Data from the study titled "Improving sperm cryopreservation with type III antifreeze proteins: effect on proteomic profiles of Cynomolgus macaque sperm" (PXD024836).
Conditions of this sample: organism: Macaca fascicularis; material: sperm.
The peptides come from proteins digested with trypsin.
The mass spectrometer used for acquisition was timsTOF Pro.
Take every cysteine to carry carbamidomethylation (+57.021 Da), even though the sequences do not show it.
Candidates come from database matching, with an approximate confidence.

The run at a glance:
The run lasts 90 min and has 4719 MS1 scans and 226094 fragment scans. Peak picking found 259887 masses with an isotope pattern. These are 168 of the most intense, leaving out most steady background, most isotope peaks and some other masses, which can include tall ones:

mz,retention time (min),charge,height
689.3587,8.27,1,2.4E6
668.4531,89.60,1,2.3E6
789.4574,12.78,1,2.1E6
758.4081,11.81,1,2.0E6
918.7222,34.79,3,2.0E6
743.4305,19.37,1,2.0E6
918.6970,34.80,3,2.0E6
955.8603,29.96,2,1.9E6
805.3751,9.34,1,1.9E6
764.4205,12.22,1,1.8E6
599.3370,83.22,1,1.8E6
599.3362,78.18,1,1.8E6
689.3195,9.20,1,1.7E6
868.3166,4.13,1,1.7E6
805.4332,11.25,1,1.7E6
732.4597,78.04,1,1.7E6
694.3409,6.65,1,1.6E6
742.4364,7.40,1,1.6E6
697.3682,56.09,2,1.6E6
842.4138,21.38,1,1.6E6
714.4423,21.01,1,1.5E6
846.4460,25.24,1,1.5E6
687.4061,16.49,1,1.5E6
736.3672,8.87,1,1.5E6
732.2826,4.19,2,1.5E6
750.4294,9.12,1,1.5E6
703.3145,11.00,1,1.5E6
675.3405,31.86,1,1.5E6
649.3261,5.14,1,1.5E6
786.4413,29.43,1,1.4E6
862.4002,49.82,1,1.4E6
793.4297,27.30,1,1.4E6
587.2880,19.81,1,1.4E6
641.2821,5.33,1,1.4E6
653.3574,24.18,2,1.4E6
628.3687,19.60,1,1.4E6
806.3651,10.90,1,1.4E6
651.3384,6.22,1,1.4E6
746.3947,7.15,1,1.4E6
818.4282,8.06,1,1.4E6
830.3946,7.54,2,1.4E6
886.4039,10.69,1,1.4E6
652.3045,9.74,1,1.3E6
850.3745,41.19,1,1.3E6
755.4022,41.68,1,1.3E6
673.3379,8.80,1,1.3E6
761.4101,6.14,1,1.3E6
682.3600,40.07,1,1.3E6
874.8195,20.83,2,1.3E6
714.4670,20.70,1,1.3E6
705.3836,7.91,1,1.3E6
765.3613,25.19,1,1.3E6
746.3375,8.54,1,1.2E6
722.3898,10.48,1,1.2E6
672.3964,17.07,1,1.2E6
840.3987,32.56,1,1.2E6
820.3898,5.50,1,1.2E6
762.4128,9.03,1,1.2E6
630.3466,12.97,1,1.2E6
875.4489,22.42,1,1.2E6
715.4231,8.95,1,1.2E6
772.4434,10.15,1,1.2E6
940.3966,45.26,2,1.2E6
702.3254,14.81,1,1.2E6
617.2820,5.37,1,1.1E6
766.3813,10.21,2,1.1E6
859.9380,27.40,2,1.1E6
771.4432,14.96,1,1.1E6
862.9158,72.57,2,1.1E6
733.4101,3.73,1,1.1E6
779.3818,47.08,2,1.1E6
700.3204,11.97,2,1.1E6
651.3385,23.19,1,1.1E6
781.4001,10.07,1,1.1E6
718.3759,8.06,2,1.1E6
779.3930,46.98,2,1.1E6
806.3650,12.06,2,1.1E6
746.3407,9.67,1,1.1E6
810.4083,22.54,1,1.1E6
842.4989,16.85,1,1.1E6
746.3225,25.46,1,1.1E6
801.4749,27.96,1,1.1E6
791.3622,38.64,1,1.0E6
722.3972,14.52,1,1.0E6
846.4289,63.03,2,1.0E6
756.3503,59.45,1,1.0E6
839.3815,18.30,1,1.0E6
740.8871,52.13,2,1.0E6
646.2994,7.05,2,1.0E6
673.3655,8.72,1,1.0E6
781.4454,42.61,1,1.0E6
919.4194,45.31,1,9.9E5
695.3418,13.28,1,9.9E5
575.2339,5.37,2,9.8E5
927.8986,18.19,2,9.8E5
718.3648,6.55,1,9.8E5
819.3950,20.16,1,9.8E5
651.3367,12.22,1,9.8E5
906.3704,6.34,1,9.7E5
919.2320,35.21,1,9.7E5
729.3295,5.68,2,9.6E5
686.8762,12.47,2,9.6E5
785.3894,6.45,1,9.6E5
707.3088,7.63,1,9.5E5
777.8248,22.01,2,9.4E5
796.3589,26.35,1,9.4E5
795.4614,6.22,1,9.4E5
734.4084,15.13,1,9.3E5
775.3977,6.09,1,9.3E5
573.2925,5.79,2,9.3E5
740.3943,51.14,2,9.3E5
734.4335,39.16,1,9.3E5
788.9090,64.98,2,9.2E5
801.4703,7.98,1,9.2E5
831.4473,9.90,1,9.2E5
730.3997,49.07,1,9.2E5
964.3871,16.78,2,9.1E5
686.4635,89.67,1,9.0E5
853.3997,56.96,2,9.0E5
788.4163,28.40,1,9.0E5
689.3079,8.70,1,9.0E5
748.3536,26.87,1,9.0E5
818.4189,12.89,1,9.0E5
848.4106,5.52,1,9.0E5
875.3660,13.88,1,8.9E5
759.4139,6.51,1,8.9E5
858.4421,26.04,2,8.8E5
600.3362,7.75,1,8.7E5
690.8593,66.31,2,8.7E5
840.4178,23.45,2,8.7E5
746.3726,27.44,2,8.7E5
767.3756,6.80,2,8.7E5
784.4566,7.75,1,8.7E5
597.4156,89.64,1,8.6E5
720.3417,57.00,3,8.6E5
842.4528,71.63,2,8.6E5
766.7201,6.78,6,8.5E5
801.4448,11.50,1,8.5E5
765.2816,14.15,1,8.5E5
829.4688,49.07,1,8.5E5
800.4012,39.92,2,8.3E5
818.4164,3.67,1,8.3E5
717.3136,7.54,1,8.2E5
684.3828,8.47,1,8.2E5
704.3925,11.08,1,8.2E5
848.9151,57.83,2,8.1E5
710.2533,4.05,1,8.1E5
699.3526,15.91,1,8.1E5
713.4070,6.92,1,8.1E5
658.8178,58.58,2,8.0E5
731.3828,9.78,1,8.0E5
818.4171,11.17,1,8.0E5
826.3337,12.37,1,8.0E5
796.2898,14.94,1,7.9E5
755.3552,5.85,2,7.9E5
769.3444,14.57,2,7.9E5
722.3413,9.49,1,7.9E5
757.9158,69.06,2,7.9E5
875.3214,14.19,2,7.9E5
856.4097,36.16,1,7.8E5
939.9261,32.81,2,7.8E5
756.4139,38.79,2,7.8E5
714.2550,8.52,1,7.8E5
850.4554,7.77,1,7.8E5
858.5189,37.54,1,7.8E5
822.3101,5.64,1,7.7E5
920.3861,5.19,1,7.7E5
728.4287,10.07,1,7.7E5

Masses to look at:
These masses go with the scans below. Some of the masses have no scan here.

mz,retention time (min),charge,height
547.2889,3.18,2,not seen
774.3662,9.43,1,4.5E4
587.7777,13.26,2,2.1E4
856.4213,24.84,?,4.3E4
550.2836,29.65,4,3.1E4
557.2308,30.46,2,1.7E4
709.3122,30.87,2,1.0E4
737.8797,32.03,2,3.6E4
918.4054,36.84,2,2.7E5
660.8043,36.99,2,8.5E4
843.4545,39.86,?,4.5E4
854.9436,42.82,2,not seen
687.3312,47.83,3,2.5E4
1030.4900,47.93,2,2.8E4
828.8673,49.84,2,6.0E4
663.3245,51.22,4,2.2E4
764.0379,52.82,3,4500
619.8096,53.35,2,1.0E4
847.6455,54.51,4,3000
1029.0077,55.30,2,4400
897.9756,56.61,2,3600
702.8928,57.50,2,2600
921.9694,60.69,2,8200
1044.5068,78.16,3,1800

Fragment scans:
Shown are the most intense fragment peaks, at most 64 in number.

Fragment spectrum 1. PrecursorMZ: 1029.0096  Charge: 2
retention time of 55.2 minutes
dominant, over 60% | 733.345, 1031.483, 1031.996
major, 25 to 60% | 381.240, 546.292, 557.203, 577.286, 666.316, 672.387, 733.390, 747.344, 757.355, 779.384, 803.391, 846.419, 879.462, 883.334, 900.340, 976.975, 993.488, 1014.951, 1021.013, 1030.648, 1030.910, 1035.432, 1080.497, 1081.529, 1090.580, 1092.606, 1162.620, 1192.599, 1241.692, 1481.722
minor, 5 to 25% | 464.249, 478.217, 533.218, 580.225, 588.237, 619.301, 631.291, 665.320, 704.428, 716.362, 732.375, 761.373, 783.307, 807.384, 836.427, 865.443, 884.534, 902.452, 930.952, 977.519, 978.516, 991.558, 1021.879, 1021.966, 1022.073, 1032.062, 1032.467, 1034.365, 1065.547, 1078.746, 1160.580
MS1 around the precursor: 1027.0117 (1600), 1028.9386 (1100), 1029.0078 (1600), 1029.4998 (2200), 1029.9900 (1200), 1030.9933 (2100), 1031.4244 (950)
Rank 1: none found

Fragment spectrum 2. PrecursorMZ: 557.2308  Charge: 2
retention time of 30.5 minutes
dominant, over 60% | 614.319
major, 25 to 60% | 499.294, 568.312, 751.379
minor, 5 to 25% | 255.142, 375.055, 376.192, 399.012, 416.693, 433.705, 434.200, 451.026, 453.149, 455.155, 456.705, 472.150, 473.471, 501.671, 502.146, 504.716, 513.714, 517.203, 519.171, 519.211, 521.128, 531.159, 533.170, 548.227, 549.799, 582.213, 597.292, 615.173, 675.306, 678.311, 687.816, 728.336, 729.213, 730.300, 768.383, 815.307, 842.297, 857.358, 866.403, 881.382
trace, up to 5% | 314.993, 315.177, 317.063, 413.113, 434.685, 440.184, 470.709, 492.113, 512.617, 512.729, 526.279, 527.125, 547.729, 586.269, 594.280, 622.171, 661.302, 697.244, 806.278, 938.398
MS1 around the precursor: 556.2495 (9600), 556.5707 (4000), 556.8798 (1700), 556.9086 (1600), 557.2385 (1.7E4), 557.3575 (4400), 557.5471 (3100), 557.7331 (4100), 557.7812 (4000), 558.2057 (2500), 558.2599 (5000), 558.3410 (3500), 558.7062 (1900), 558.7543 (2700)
Rank 1: unidentified

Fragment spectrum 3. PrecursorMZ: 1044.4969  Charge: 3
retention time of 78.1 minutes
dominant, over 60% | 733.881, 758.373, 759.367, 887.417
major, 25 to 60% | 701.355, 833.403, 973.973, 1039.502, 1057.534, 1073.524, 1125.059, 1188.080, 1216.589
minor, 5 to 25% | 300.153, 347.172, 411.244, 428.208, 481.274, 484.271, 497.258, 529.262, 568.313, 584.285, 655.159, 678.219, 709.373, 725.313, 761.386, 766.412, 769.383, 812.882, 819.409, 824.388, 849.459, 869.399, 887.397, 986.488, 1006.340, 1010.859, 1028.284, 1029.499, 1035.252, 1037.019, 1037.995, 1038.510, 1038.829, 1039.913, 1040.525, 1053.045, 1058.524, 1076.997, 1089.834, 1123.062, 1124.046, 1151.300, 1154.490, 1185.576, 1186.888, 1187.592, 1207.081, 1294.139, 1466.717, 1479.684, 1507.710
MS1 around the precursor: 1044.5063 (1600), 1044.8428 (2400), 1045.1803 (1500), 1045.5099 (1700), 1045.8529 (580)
Rank 1: DVVFDYLHATAFQGTPLAQAVEGPSENVR
Probability correct: 0.90
Peaks accounted for: 701.36 (y6), 758.37 (y7), 887.42 (y8), 986.49 (y9), 1057.53 (y10), 529.26 (y10^2), 1185.58 (y11), 733.88 (y14^2), 1507.71 (b13), 833.40 (b15^2), 973.97 (b18^2), 1038.00 (b19^2), 1073.52 (b20^2), 1123.06 (b21^2), 1187.59 (b22^2), 869.40 (y8-18), 1039.50 (y10-18), 584.29 (y11-18^2), 1188.08 (y23-18^2), 824.39 (b15-18^2), 1029.50 (b19-17^2), 1207.08 (b23-18^2), 1038.51 (p-18^3), 1038.83 (p-17^3), 300.15 (int(AVE)), 347.17 (int(AFQ)), 481.27 (int(PLAQA))

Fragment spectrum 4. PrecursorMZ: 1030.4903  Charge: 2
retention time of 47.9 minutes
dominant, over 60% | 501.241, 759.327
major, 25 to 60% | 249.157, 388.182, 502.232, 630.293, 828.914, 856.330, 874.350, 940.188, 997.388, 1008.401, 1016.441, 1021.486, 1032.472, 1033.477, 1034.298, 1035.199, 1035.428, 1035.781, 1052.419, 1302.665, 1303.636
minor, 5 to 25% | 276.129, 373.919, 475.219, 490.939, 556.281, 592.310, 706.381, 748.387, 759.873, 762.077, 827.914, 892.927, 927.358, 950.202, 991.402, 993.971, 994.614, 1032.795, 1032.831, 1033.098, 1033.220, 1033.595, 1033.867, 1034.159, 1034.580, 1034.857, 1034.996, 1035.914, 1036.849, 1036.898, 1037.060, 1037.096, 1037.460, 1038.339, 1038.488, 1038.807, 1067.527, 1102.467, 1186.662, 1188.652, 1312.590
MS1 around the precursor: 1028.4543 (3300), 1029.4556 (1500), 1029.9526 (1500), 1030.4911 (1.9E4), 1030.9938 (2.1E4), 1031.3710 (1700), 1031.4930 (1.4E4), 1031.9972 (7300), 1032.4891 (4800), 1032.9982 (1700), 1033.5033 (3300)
Rank 1: YLESVRPLLDDEEYYR
Probability correct: 0.90
Peaks accounted for: 501.24 (y3), 630.29 (y4), 759.33 (y5), 874.35 (y6), 1102.47 (y8), 1312.59 (y10), 827.91 (y13^2), 748.39 (b6), 1186.66 (b10), 856.33 (y6-18), 388.18 (b3-18), 475.22 (b4-18), 249.16 (a2), 1021.49 (p-18^2)

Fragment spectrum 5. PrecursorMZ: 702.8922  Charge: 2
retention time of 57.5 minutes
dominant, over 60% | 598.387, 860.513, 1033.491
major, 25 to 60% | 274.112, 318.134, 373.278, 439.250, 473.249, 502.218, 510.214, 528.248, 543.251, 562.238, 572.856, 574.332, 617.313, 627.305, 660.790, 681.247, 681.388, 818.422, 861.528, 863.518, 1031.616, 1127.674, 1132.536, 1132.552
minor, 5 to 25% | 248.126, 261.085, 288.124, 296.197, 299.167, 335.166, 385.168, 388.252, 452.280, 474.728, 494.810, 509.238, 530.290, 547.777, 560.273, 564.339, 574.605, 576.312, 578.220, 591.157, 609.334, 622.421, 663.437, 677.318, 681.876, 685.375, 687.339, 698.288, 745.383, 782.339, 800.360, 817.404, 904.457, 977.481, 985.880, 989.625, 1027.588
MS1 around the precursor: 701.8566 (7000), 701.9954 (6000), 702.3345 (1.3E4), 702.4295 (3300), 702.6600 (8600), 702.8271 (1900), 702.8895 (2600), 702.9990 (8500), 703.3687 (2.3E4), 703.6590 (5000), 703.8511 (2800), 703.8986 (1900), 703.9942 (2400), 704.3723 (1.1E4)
Rank 1: MEIK(+43.01)YVPQLLK
Probability correct: 0.90
Peaks accounted for: 373.28 (y3), 598.39 (y5), 860.51 (y7), 1031.62 (y8), 572.86 (y9^2), 261.09 (b2), 904.46 (b7), 1127.67 (y9-17), 564.34 (y9-17^2), 528.25 (b4-17), 452.28 (int(PQLL))

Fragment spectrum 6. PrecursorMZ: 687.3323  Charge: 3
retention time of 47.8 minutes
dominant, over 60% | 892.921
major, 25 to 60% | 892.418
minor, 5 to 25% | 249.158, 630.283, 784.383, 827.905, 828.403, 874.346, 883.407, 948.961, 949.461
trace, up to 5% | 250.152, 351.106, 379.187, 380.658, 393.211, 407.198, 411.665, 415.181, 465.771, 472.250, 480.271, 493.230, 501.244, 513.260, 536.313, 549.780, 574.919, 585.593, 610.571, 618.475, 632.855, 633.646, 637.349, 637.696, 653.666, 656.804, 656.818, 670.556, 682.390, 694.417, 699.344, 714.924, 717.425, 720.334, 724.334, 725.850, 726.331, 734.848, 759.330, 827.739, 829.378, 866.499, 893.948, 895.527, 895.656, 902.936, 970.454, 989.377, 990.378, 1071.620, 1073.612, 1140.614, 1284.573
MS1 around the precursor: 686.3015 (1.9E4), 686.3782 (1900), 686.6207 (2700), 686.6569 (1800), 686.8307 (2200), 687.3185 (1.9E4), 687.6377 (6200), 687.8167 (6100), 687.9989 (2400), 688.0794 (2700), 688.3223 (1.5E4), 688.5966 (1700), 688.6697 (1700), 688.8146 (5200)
Same neutral mass as scan 4, in a different charge state and at about the same time. The peaks in common include scan 4's y3, y4, y5, y6 and y13^2.
Rank 1: YLESVRPLLDDEEYYR
Probability correct: 0.99
Peaks accounted for: 501.24 (y3), 630.28 (y4), 759.33 (y5), 874.35 (y6), 989.38 (y7), 656.80 (y10^2), 734.85 (y11^2), 784.38 (y12^2), 827.91 (y13^2), 892.42 (y14^2), 948.96 (y15^2), 493.23 (b4), 1071.62 (b9), 536.31 (b9^2), 725.85 (y11-18^2), 726.33 (y11-17^2), 883.41 (y14-18^2), 249.16 (a2), 472.25 (int(ESVR)), 828.40 (y13^2 isotope), 892.92 (y14^2 isotope), 949.46 (y15^2 isotope), 990.38 (y7 isotope)

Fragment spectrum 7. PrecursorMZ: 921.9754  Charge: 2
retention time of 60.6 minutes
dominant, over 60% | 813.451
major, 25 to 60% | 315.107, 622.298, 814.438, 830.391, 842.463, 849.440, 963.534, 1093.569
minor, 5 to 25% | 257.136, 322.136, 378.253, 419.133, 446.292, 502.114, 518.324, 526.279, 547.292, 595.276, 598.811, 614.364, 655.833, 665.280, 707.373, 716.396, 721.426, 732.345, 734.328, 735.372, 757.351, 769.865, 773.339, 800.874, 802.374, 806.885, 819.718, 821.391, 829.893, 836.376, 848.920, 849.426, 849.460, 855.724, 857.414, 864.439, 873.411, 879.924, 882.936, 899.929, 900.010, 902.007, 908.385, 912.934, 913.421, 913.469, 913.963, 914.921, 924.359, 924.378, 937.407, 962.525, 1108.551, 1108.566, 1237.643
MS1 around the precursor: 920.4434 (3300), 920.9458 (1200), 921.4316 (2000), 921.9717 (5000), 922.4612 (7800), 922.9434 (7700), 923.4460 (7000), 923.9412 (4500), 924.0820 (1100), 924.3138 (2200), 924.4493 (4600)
Rank 1: CGPPPLIQTAAHPNLEK
Probability correct: 0.55
Peaks accounted for: 1108.57 (y10), 716.40 (y13^2), 813.45 (y15^2), 315.11 (b3), 622.30 (b6), 735.37 (b7), 848.92 (b16^2), 913.47 (p-17^2), 849.43 (b16^2 isotope), 913.96 (p-17^2 isotope)

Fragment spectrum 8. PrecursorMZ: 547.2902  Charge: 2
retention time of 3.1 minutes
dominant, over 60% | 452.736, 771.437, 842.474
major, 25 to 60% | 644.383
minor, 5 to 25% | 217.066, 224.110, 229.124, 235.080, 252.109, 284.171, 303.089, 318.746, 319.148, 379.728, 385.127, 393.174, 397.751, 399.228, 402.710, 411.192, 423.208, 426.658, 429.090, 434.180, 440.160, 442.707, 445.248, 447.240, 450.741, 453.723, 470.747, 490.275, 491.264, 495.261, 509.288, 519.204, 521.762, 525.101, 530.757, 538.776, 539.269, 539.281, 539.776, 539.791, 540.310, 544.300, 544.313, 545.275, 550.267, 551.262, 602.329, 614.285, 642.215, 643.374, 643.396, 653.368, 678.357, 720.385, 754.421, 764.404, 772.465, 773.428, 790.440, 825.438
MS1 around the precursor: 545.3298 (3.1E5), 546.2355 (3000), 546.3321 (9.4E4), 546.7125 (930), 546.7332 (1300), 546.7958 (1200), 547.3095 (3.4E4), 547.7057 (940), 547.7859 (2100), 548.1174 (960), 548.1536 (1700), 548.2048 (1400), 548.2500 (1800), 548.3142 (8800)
Rank 1: NHAQVVAQAR
Probability correct: 0.99
Peaks accounted for: 445.25 (y4), 544.31 (y5), 643.40 (y6), 771.44 (y7), 842.47 (y8), 490.28 (y9^2), 252.11 (b2), 550.27 (b5), 720.39 (b7), 229.12 (y2-17), 754.42 (y7-17), 825.44 (y8-17), 235.08 (b2-17), 434.18 (b4-17), 224.11 (a2), 538.78 (p-17^2)

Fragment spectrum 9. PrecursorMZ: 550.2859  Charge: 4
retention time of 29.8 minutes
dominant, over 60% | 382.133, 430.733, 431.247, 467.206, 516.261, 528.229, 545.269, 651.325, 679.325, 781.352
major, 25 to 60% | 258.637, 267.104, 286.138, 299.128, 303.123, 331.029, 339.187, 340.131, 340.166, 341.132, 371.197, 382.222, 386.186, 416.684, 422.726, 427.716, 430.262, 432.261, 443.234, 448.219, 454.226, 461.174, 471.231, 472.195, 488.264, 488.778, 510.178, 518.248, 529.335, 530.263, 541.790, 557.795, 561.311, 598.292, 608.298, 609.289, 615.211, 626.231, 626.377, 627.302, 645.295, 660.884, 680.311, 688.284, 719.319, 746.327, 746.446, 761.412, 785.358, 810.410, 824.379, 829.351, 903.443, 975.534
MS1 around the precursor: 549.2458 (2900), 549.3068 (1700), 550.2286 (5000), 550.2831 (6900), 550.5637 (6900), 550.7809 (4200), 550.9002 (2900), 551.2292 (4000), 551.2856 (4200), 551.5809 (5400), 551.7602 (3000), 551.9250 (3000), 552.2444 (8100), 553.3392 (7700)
Rank 1: ALHHGYINGLFPN(+0.98)HPVPVSK
Probability correct: 0.50
Other possibilities: ALHHGYIN(+0.98)GLFPNHPVPVSK, 0.05
Peaks accounted for (first sequence): 430.26 (y4), 529.34 (y5), 626.38 (y6), 382.22 (y7^2), 975.53 (y9), 488.26 (y9^2), 516.26 (b5), 258.64 (b5^2), 679.33 (b6), 340.17 (b6^2), 430.73 (y8-18^2), 530.26 (b10-17^2), 448.22 (int(GYIN)), 471.23 (int(HGYI))

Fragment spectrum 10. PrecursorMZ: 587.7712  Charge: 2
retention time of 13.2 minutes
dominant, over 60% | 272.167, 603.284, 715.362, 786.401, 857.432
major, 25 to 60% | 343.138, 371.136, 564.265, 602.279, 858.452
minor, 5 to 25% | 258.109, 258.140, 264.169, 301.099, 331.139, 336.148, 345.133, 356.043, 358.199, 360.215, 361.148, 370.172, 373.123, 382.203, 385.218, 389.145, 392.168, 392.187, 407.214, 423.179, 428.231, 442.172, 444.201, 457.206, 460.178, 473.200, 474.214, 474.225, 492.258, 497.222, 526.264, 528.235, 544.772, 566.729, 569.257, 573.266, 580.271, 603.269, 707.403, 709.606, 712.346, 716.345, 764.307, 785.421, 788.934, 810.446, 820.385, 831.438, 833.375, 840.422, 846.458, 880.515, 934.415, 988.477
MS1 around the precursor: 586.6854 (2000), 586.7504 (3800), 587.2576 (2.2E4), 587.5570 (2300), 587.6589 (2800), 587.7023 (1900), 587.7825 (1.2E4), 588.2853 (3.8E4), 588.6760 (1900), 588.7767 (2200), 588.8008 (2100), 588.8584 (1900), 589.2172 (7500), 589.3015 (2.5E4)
Rank 1: EGMAALQSDPR
Probability correct: 0.99
Peaks accounted for: 272.17 (y2), 474.23 (y4), 602.28 (y5), 715.36 (y6), 786.40 (y7), 857.43 (y8), 988.48 (y9), 389.15 (b4), 460.18 (b5), 573.27 (b6), 370.17 (y3-17), 457.21 (y4-17), 840.42 (y8-17), 371.14 (b4-18), 442.17 (b5-18), 361.15 (a4), 331.14 (int(GMAA)), 444.20 (int(LQSD))

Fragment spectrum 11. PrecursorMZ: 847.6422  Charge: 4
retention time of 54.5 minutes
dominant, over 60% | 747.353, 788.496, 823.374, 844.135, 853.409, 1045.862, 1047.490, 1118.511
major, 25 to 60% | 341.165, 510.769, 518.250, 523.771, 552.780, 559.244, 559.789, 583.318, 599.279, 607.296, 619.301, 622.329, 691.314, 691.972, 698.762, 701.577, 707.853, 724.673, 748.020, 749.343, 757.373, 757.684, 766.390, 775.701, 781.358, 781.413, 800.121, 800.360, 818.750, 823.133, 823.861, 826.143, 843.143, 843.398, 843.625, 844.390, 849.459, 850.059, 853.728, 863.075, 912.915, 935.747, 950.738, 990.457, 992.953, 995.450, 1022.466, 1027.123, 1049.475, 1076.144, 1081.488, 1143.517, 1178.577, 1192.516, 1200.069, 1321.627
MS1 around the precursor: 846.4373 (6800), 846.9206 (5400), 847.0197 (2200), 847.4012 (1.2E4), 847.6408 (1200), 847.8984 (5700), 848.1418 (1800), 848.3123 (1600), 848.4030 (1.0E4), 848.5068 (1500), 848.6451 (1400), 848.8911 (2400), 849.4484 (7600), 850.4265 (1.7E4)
Rank 1: VPICLPTQHGPATWHECWVAGWGQTNAADK
Probability correct: 0.90
Peaks accounted for: 518.25 (y5), 619.30 (y6), 747.35 (y7), 990.46 (y9), 1047.49 (y10), 1118.51 (y11), 781.36 (y21^3), 935.75 (y25^3), 583.32 (b5), 781.41 (b7), 523.77 (b9^2), 992.95 (b17^2), 995.45 (b26^3), 843.14 (p-18^4), 843.40 (p-17^4)

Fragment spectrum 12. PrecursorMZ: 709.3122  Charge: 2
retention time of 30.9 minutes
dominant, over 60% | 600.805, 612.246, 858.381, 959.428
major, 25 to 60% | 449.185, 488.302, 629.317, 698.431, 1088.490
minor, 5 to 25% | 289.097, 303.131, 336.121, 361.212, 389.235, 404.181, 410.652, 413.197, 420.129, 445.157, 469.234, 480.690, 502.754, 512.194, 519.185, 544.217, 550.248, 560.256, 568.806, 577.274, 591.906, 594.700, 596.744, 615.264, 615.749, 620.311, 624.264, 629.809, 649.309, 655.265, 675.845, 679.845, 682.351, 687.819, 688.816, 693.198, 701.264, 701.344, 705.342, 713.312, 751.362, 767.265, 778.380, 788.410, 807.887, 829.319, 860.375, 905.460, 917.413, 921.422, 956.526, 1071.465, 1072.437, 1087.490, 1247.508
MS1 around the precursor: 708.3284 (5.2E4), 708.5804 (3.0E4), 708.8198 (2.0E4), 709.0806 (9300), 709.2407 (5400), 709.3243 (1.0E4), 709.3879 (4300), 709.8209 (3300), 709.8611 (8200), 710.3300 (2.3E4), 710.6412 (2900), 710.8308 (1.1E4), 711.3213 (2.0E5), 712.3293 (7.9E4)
Rank 1: GLCQTFVYGGCR
Probability correct: 0.99
Peaks accounted for: 449.19 (y4), 612.25 (y5), 858.38 (y7), 959.43 (y8), 1087.49 (y9), 1247.51 (y10), 624.26 (y10^2), 560.26 (b5), 615.26 (y10-18^2), 615.75 (y10-17^2)

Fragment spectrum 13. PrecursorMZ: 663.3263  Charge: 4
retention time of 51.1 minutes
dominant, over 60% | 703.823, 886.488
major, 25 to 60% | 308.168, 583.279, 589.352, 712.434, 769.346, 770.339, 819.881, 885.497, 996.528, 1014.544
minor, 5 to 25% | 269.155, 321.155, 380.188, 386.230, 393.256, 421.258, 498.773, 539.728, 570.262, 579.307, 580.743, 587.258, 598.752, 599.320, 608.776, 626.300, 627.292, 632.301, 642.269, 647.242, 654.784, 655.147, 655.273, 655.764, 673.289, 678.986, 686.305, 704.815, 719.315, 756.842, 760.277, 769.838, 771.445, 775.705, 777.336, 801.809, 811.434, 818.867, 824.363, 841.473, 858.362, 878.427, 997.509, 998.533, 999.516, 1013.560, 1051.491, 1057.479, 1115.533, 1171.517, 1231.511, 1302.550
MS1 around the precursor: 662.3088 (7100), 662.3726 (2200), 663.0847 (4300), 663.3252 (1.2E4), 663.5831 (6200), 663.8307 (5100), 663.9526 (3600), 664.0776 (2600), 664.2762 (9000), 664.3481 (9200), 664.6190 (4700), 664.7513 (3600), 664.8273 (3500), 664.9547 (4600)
Rank 1: VHAIQCDVRDPDMVQN(-17.03)TVSELIK
Probability correct: 0.35
Peaks accounted for: 589.35 (y5), 886.49 (y8), 1014.54 (y9), 1051.49 (y18^2), 1115.53 (y19^2), 308.17 (b3), 421.26 (b4), 824.36 (b7), 703.82 (b12^2), 769.35 (b13^2), 818.87 (b14^2), 771.45 (y7-18), 386.23 (y7-18^2), 996.53 (y9-18), 997.51 (y9-17), 498.77 (y9-18^2), 393.26 (a4)

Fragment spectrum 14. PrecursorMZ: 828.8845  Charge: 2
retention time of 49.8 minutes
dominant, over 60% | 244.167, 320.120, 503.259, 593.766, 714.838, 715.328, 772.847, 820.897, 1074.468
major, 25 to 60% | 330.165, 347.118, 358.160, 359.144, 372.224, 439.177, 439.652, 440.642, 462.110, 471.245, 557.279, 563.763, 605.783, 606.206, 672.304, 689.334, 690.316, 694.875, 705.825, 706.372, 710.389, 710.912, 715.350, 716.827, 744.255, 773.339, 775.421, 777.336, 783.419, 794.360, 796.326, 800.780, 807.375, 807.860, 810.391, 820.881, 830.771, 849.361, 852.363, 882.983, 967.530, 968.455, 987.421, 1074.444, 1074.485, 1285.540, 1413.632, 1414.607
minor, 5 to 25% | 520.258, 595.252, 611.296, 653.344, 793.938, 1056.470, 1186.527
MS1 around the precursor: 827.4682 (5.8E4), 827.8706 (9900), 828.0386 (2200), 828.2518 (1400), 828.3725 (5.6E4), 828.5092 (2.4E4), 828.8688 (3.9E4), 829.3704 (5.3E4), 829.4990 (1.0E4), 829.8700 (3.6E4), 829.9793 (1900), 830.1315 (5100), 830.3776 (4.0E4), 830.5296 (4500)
Rank 1: IDEILSHCWMQPK
Probability correct: 0.99
Peaks accounted for: 244.17 (y2), 372.22 (y3), 503.26 (y4), 689.33 (y5), 849.36 (y6), 1186.53 (y9), 714.84 (y11^2), 358.16 (b3), 471.25 (b4), 968.46 (b8), 1413.63 (b11), 672.30 (y5-17), 705.83 (y11-18^2), 653.34 (b6-18), 330.17 (a3)

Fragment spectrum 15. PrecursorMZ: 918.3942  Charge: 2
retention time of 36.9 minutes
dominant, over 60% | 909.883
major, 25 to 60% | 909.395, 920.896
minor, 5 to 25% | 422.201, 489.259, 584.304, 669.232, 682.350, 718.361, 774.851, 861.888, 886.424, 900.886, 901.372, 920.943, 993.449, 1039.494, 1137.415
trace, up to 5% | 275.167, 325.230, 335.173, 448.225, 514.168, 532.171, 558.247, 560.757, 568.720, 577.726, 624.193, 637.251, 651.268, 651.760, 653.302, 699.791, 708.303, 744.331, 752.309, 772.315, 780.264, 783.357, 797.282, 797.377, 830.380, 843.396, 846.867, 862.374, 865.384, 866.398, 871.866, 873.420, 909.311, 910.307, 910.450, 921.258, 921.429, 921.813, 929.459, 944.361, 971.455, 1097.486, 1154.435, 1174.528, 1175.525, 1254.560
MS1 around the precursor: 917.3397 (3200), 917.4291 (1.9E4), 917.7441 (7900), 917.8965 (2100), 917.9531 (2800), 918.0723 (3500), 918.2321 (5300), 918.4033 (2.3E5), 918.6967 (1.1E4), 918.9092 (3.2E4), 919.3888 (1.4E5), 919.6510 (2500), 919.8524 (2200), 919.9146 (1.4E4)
Rank 1: QCQDHQELDFISGMK
Probability correct: 0.99
Peaks accounted for: 335.17 (y3), 422.20 (y4), 682.35 (y6), 797.38 (y7), 910.45 (y8), 1039.49 (y9), 532.17 (b4), 669.23 (b5), 797.28 (b6), 1154.44 (b9), 577.73 (b9^2), 514.17 (b4-18), 780.26 (b6-17), 909.31 (b7-17), 1137.42 (b9-17), 568.72 (b9-18^2), 909.40 (p-18^2), 909.88 (p-17^2), 910.31 (b7-17 isotope)

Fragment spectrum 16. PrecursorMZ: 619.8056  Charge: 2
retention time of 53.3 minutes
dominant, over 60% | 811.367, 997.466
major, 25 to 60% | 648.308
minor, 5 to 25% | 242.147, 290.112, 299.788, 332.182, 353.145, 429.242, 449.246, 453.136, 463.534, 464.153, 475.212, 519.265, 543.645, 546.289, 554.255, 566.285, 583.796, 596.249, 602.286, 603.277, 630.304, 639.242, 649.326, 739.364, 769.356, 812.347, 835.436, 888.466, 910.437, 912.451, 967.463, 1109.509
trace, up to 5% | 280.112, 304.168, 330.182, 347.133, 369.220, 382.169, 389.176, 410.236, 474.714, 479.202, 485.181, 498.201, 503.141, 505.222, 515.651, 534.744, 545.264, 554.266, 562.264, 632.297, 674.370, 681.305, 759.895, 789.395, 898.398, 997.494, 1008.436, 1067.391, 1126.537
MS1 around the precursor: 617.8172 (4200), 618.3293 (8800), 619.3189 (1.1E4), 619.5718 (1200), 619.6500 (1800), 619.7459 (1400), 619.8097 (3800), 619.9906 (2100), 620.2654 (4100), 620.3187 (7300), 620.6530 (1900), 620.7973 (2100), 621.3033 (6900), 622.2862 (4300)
Rank 1: LQSVYECIAR
Probability correct: 0.99
Peaks accounted for: 519.27 (y4), 648.31 (y5), 811.37 (y6), 910.44 (y7), 997.47 (y8), 242.15 (b2), 554.27 (y9-18^2), 410.24 (b4-18), 453.14 (int(YEC))

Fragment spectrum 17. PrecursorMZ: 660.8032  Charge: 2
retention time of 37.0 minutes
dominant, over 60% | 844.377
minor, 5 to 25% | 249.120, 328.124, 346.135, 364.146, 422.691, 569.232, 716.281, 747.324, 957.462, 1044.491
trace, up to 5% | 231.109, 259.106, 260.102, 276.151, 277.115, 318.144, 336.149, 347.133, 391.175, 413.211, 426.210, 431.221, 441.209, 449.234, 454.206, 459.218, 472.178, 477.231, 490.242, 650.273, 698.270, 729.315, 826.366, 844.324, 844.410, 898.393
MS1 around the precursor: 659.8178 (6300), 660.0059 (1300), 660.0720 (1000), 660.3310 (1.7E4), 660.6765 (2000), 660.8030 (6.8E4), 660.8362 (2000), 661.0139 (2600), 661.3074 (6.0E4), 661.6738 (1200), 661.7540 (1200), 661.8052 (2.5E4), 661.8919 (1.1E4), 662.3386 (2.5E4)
Rank 1: EFSLPPCVDEK
Probability correct: 0.99
Peaks accounted for: 276.15 (y2), 391.18 (y3), 490.24 (y4), 650.27 (y5), 747.32 (y6), 844.38 (y7), 422.69 (y7^2), 957.46 (y8), 1044.49 (y9), 277.12 (b2), 364.15 (b3), 477.23 (b4), 729.32 (y6-18), 826.37 (y7-18), 259.11 (b2-18), 346.14 (b3-18), 459.22 (b4-18), 249.12 (a2), 336.15 (a3), 449.23 (a4), 260.10 (int(CV)), 454.21 (int(PPCV)), 472.18 (int(PCVD)), 569.23 (int(PPCVD)), 698.27 (int(PPCVDE))

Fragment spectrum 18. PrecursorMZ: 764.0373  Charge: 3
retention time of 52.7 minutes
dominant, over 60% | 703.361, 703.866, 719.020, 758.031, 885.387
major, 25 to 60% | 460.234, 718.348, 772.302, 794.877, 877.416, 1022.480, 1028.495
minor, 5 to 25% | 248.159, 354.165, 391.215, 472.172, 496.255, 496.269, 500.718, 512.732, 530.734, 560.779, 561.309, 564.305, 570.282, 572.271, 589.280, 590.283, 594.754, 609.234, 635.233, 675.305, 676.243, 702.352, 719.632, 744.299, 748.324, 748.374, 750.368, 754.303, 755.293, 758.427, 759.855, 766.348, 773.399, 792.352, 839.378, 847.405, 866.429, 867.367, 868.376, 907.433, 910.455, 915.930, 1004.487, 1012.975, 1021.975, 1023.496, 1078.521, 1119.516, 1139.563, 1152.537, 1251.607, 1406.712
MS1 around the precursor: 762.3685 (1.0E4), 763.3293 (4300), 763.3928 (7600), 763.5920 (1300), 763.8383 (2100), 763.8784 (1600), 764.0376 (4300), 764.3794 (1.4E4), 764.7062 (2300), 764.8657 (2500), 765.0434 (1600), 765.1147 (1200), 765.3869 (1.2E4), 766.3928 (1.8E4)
Rank 1: HPGMADYIPVAVEHAIEPDTK
Probability correct: 0.99
Peaks accounted for: 248.16 (y2), 460.23 (y4), 589.28 (y5), 702.35 (y6), 773.40 (y7), 910.46 (y8), 703.36 (y13^2), 1028.50 (y19^2), 718.35 (y20^3), 609.23 (b6), 772.30 (b7), 885.39 (b8), 1152.54 (b11), 1251.61 (b12), 794.88 (b15^2), 915.93 (b17^2), 1021.98 (b19^2), 1022.48 (y9-17), 560.78 (y10-18^2), 754.30 (b7-18), 867.37 (b8-18), 1012.98 (b19-18^2), 758.03 (p-18^3), 496.27 (int(PVAVE)), 703.87 (y13^2 isotope)

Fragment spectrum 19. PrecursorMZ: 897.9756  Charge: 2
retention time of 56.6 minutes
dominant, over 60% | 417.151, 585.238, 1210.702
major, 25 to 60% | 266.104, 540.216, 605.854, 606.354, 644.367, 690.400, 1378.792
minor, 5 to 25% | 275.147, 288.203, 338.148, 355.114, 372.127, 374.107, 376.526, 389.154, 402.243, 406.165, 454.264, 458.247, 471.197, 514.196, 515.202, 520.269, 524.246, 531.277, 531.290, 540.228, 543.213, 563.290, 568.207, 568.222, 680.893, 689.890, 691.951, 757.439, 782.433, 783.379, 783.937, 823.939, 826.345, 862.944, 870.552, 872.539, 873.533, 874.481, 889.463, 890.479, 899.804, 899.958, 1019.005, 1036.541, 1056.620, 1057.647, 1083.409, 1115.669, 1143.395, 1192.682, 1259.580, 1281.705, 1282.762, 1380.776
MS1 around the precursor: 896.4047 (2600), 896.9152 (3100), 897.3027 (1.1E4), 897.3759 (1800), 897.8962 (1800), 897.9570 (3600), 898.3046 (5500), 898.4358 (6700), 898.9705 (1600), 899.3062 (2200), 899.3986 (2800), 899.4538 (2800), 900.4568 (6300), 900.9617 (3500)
Rank 1: ACANPAPGSVILLENLR
Probability correct: 0.99
Peaks accounted for: 288.20 (y2), 402.24 (y3), 531.29 (y4), 644.37 (y5), 757.44 (y6), 1056.62 (y9), 1210.70 (y11), 605.85 (y11^2), 1378.79 (y13), 689.89 (y13^2), 782.43 (y15^2), 417.15 (b4), 514.20 (b5), 585.24 (b6), 826.35 (b9), 1192.68 (y11-18), 680.89 (y13-18^2), 568.22 (b6-17), 389.15 (a4), 889.46 (p-17^2), 454.26 (int(PGSVI)), 606.35 (y11^2 isotope)

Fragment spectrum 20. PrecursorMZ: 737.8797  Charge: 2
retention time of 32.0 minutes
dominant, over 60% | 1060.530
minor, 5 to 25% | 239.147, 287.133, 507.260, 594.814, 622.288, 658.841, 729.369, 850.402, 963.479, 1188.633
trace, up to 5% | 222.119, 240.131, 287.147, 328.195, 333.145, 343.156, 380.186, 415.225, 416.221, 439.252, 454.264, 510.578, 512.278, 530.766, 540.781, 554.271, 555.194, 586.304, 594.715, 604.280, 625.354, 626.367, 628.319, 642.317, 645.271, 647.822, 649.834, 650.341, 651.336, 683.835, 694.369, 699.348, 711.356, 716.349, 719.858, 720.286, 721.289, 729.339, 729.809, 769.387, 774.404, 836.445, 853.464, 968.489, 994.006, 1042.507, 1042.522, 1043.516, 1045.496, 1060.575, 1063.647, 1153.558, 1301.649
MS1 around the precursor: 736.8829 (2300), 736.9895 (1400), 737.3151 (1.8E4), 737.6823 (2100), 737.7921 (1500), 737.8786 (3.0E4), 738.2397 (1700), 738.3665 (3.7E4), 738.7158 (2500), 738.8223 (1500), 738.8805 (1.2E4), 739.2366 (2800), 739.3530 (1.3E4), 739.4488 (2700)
Rank 1: SAQKPLLDDGQFR
Probability correct: 0.99
Peaks accounted for: 507.26 (y4), 622.29 (y5), 850.40 (y7), 963.48 (y8), 1060.53 (y9), 530.77 (y9^2), 1188.63 (y10), 594.81 (y10^2), 658.84 (y11^2), 694.37 (y12^2), 287.13 (b3), 415.23 (b4), 512.28 (b5), 625.35 (b6), 853.46 (b8), 968.49 (b9), 1153.56 (b11), 604.28 (y5-18), 720.29 (y6-17), 1042.52 (y9-18), 1043.52 (y9-17), 586.30 (y10-17^2), 649.83 (y11-18^2), 650.34 (y11-17^2), 836.45 (b8-17), 642.32 (b12-17^2), 729.37 (p-17^2), 328.20 (int(AQK)), 439.25 (int(PLLD))

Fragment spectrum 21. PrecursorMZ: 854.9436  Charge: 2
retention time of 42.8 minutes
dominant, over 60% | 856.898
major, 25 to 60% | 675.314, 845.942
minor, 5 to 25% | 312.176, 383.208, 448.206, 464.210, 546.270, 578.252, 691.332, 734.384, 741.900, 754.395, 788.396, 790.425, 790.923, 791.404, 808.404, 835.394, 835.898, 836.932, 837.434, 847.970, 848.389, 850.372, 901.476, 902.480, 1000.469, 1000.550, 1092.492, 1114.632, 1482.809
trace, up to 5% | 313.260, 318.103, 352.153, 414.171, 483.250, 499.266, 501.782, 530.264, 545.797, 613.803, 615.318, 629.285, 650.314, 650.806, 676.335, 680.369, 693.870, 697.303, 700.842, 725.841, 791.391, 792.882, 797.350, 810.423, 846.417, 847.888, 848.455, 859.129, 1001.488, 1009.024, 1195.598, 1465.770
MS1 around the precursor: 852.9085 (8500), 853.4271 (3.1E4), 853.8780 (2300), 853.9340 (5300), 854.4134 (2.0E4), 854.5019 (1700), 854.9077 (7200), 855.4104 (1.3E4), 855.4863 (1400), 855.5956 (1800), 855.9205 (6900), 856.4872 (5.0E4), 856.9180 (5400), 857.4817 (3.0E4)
Rank 1: EPPGTNIVILEYAHR
Probability correct: 0.99
Peaks accounted for: 312.18 (y2), 383.21 (y3), 546.27 (y4), 675.31 (y5), 788.40 (y6), 901.48 (y7), 1000.55 (y8), 1482.81 (y13), 741.90 (y13^2), 790.43 (y14^2), 808.40 (b8), 1465.77 (y13-17), 464.21 (b5-18), 578.25 (b6-18), 691.33 (b7-18), 791.39 (b8-17), 845.94 (p-18^2), 846.42 (p-17^2), 483.25 (int(PGTNI)), 790.92 (y14^2 isotope)

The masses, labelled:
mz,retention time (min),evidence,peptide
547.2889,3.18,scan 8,NHAQVVAQAR
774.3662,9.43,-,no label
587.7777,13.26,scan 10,EGMAALQSDPR
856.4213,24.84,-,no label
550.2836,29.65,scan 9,ALHHGYINGLFPN(+0.98)HPVPVSK (only a guess)
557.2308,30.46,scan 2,no label
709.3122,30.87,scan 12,GLCQTFVYGGCR
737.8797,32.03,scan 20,SAQKPLLDDGQFR
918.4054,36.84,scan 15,QCQDHQELDFISGMK
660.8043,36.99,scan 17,EFSLPPCVDEK
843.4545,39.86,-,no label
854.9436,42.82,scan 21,EPPGTNIVILEYAHR
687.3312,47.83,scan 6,YLESVRPLLDDEEYYR
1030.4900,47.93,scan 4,YLESVRPLLDDEEYYR
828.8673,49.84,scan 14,IDEILSHCWMQPK
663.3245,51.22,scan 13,VHAIQCDVRDPDMVQN(-17.03)TVSELIK (only a guess)
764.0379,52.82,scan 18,HPGMADYIPVAVEHAIEPDTK
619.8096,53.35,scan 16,LQSVYECIAR
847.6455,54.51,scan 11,VPICLPTQHGPATWHECWVAGWGQTNAADK
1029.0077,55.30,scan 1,no label
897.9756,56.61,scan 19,ACANPAPGSVILLENLR
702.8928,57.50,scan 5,MEIK(+43.01)YVPQLLK
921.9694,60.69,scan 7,CGPPPLIQTAAHPNLEK (uncertain)
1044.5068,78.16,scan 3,DVVFDYLHATAFQGTPLAQAVEGPSENVR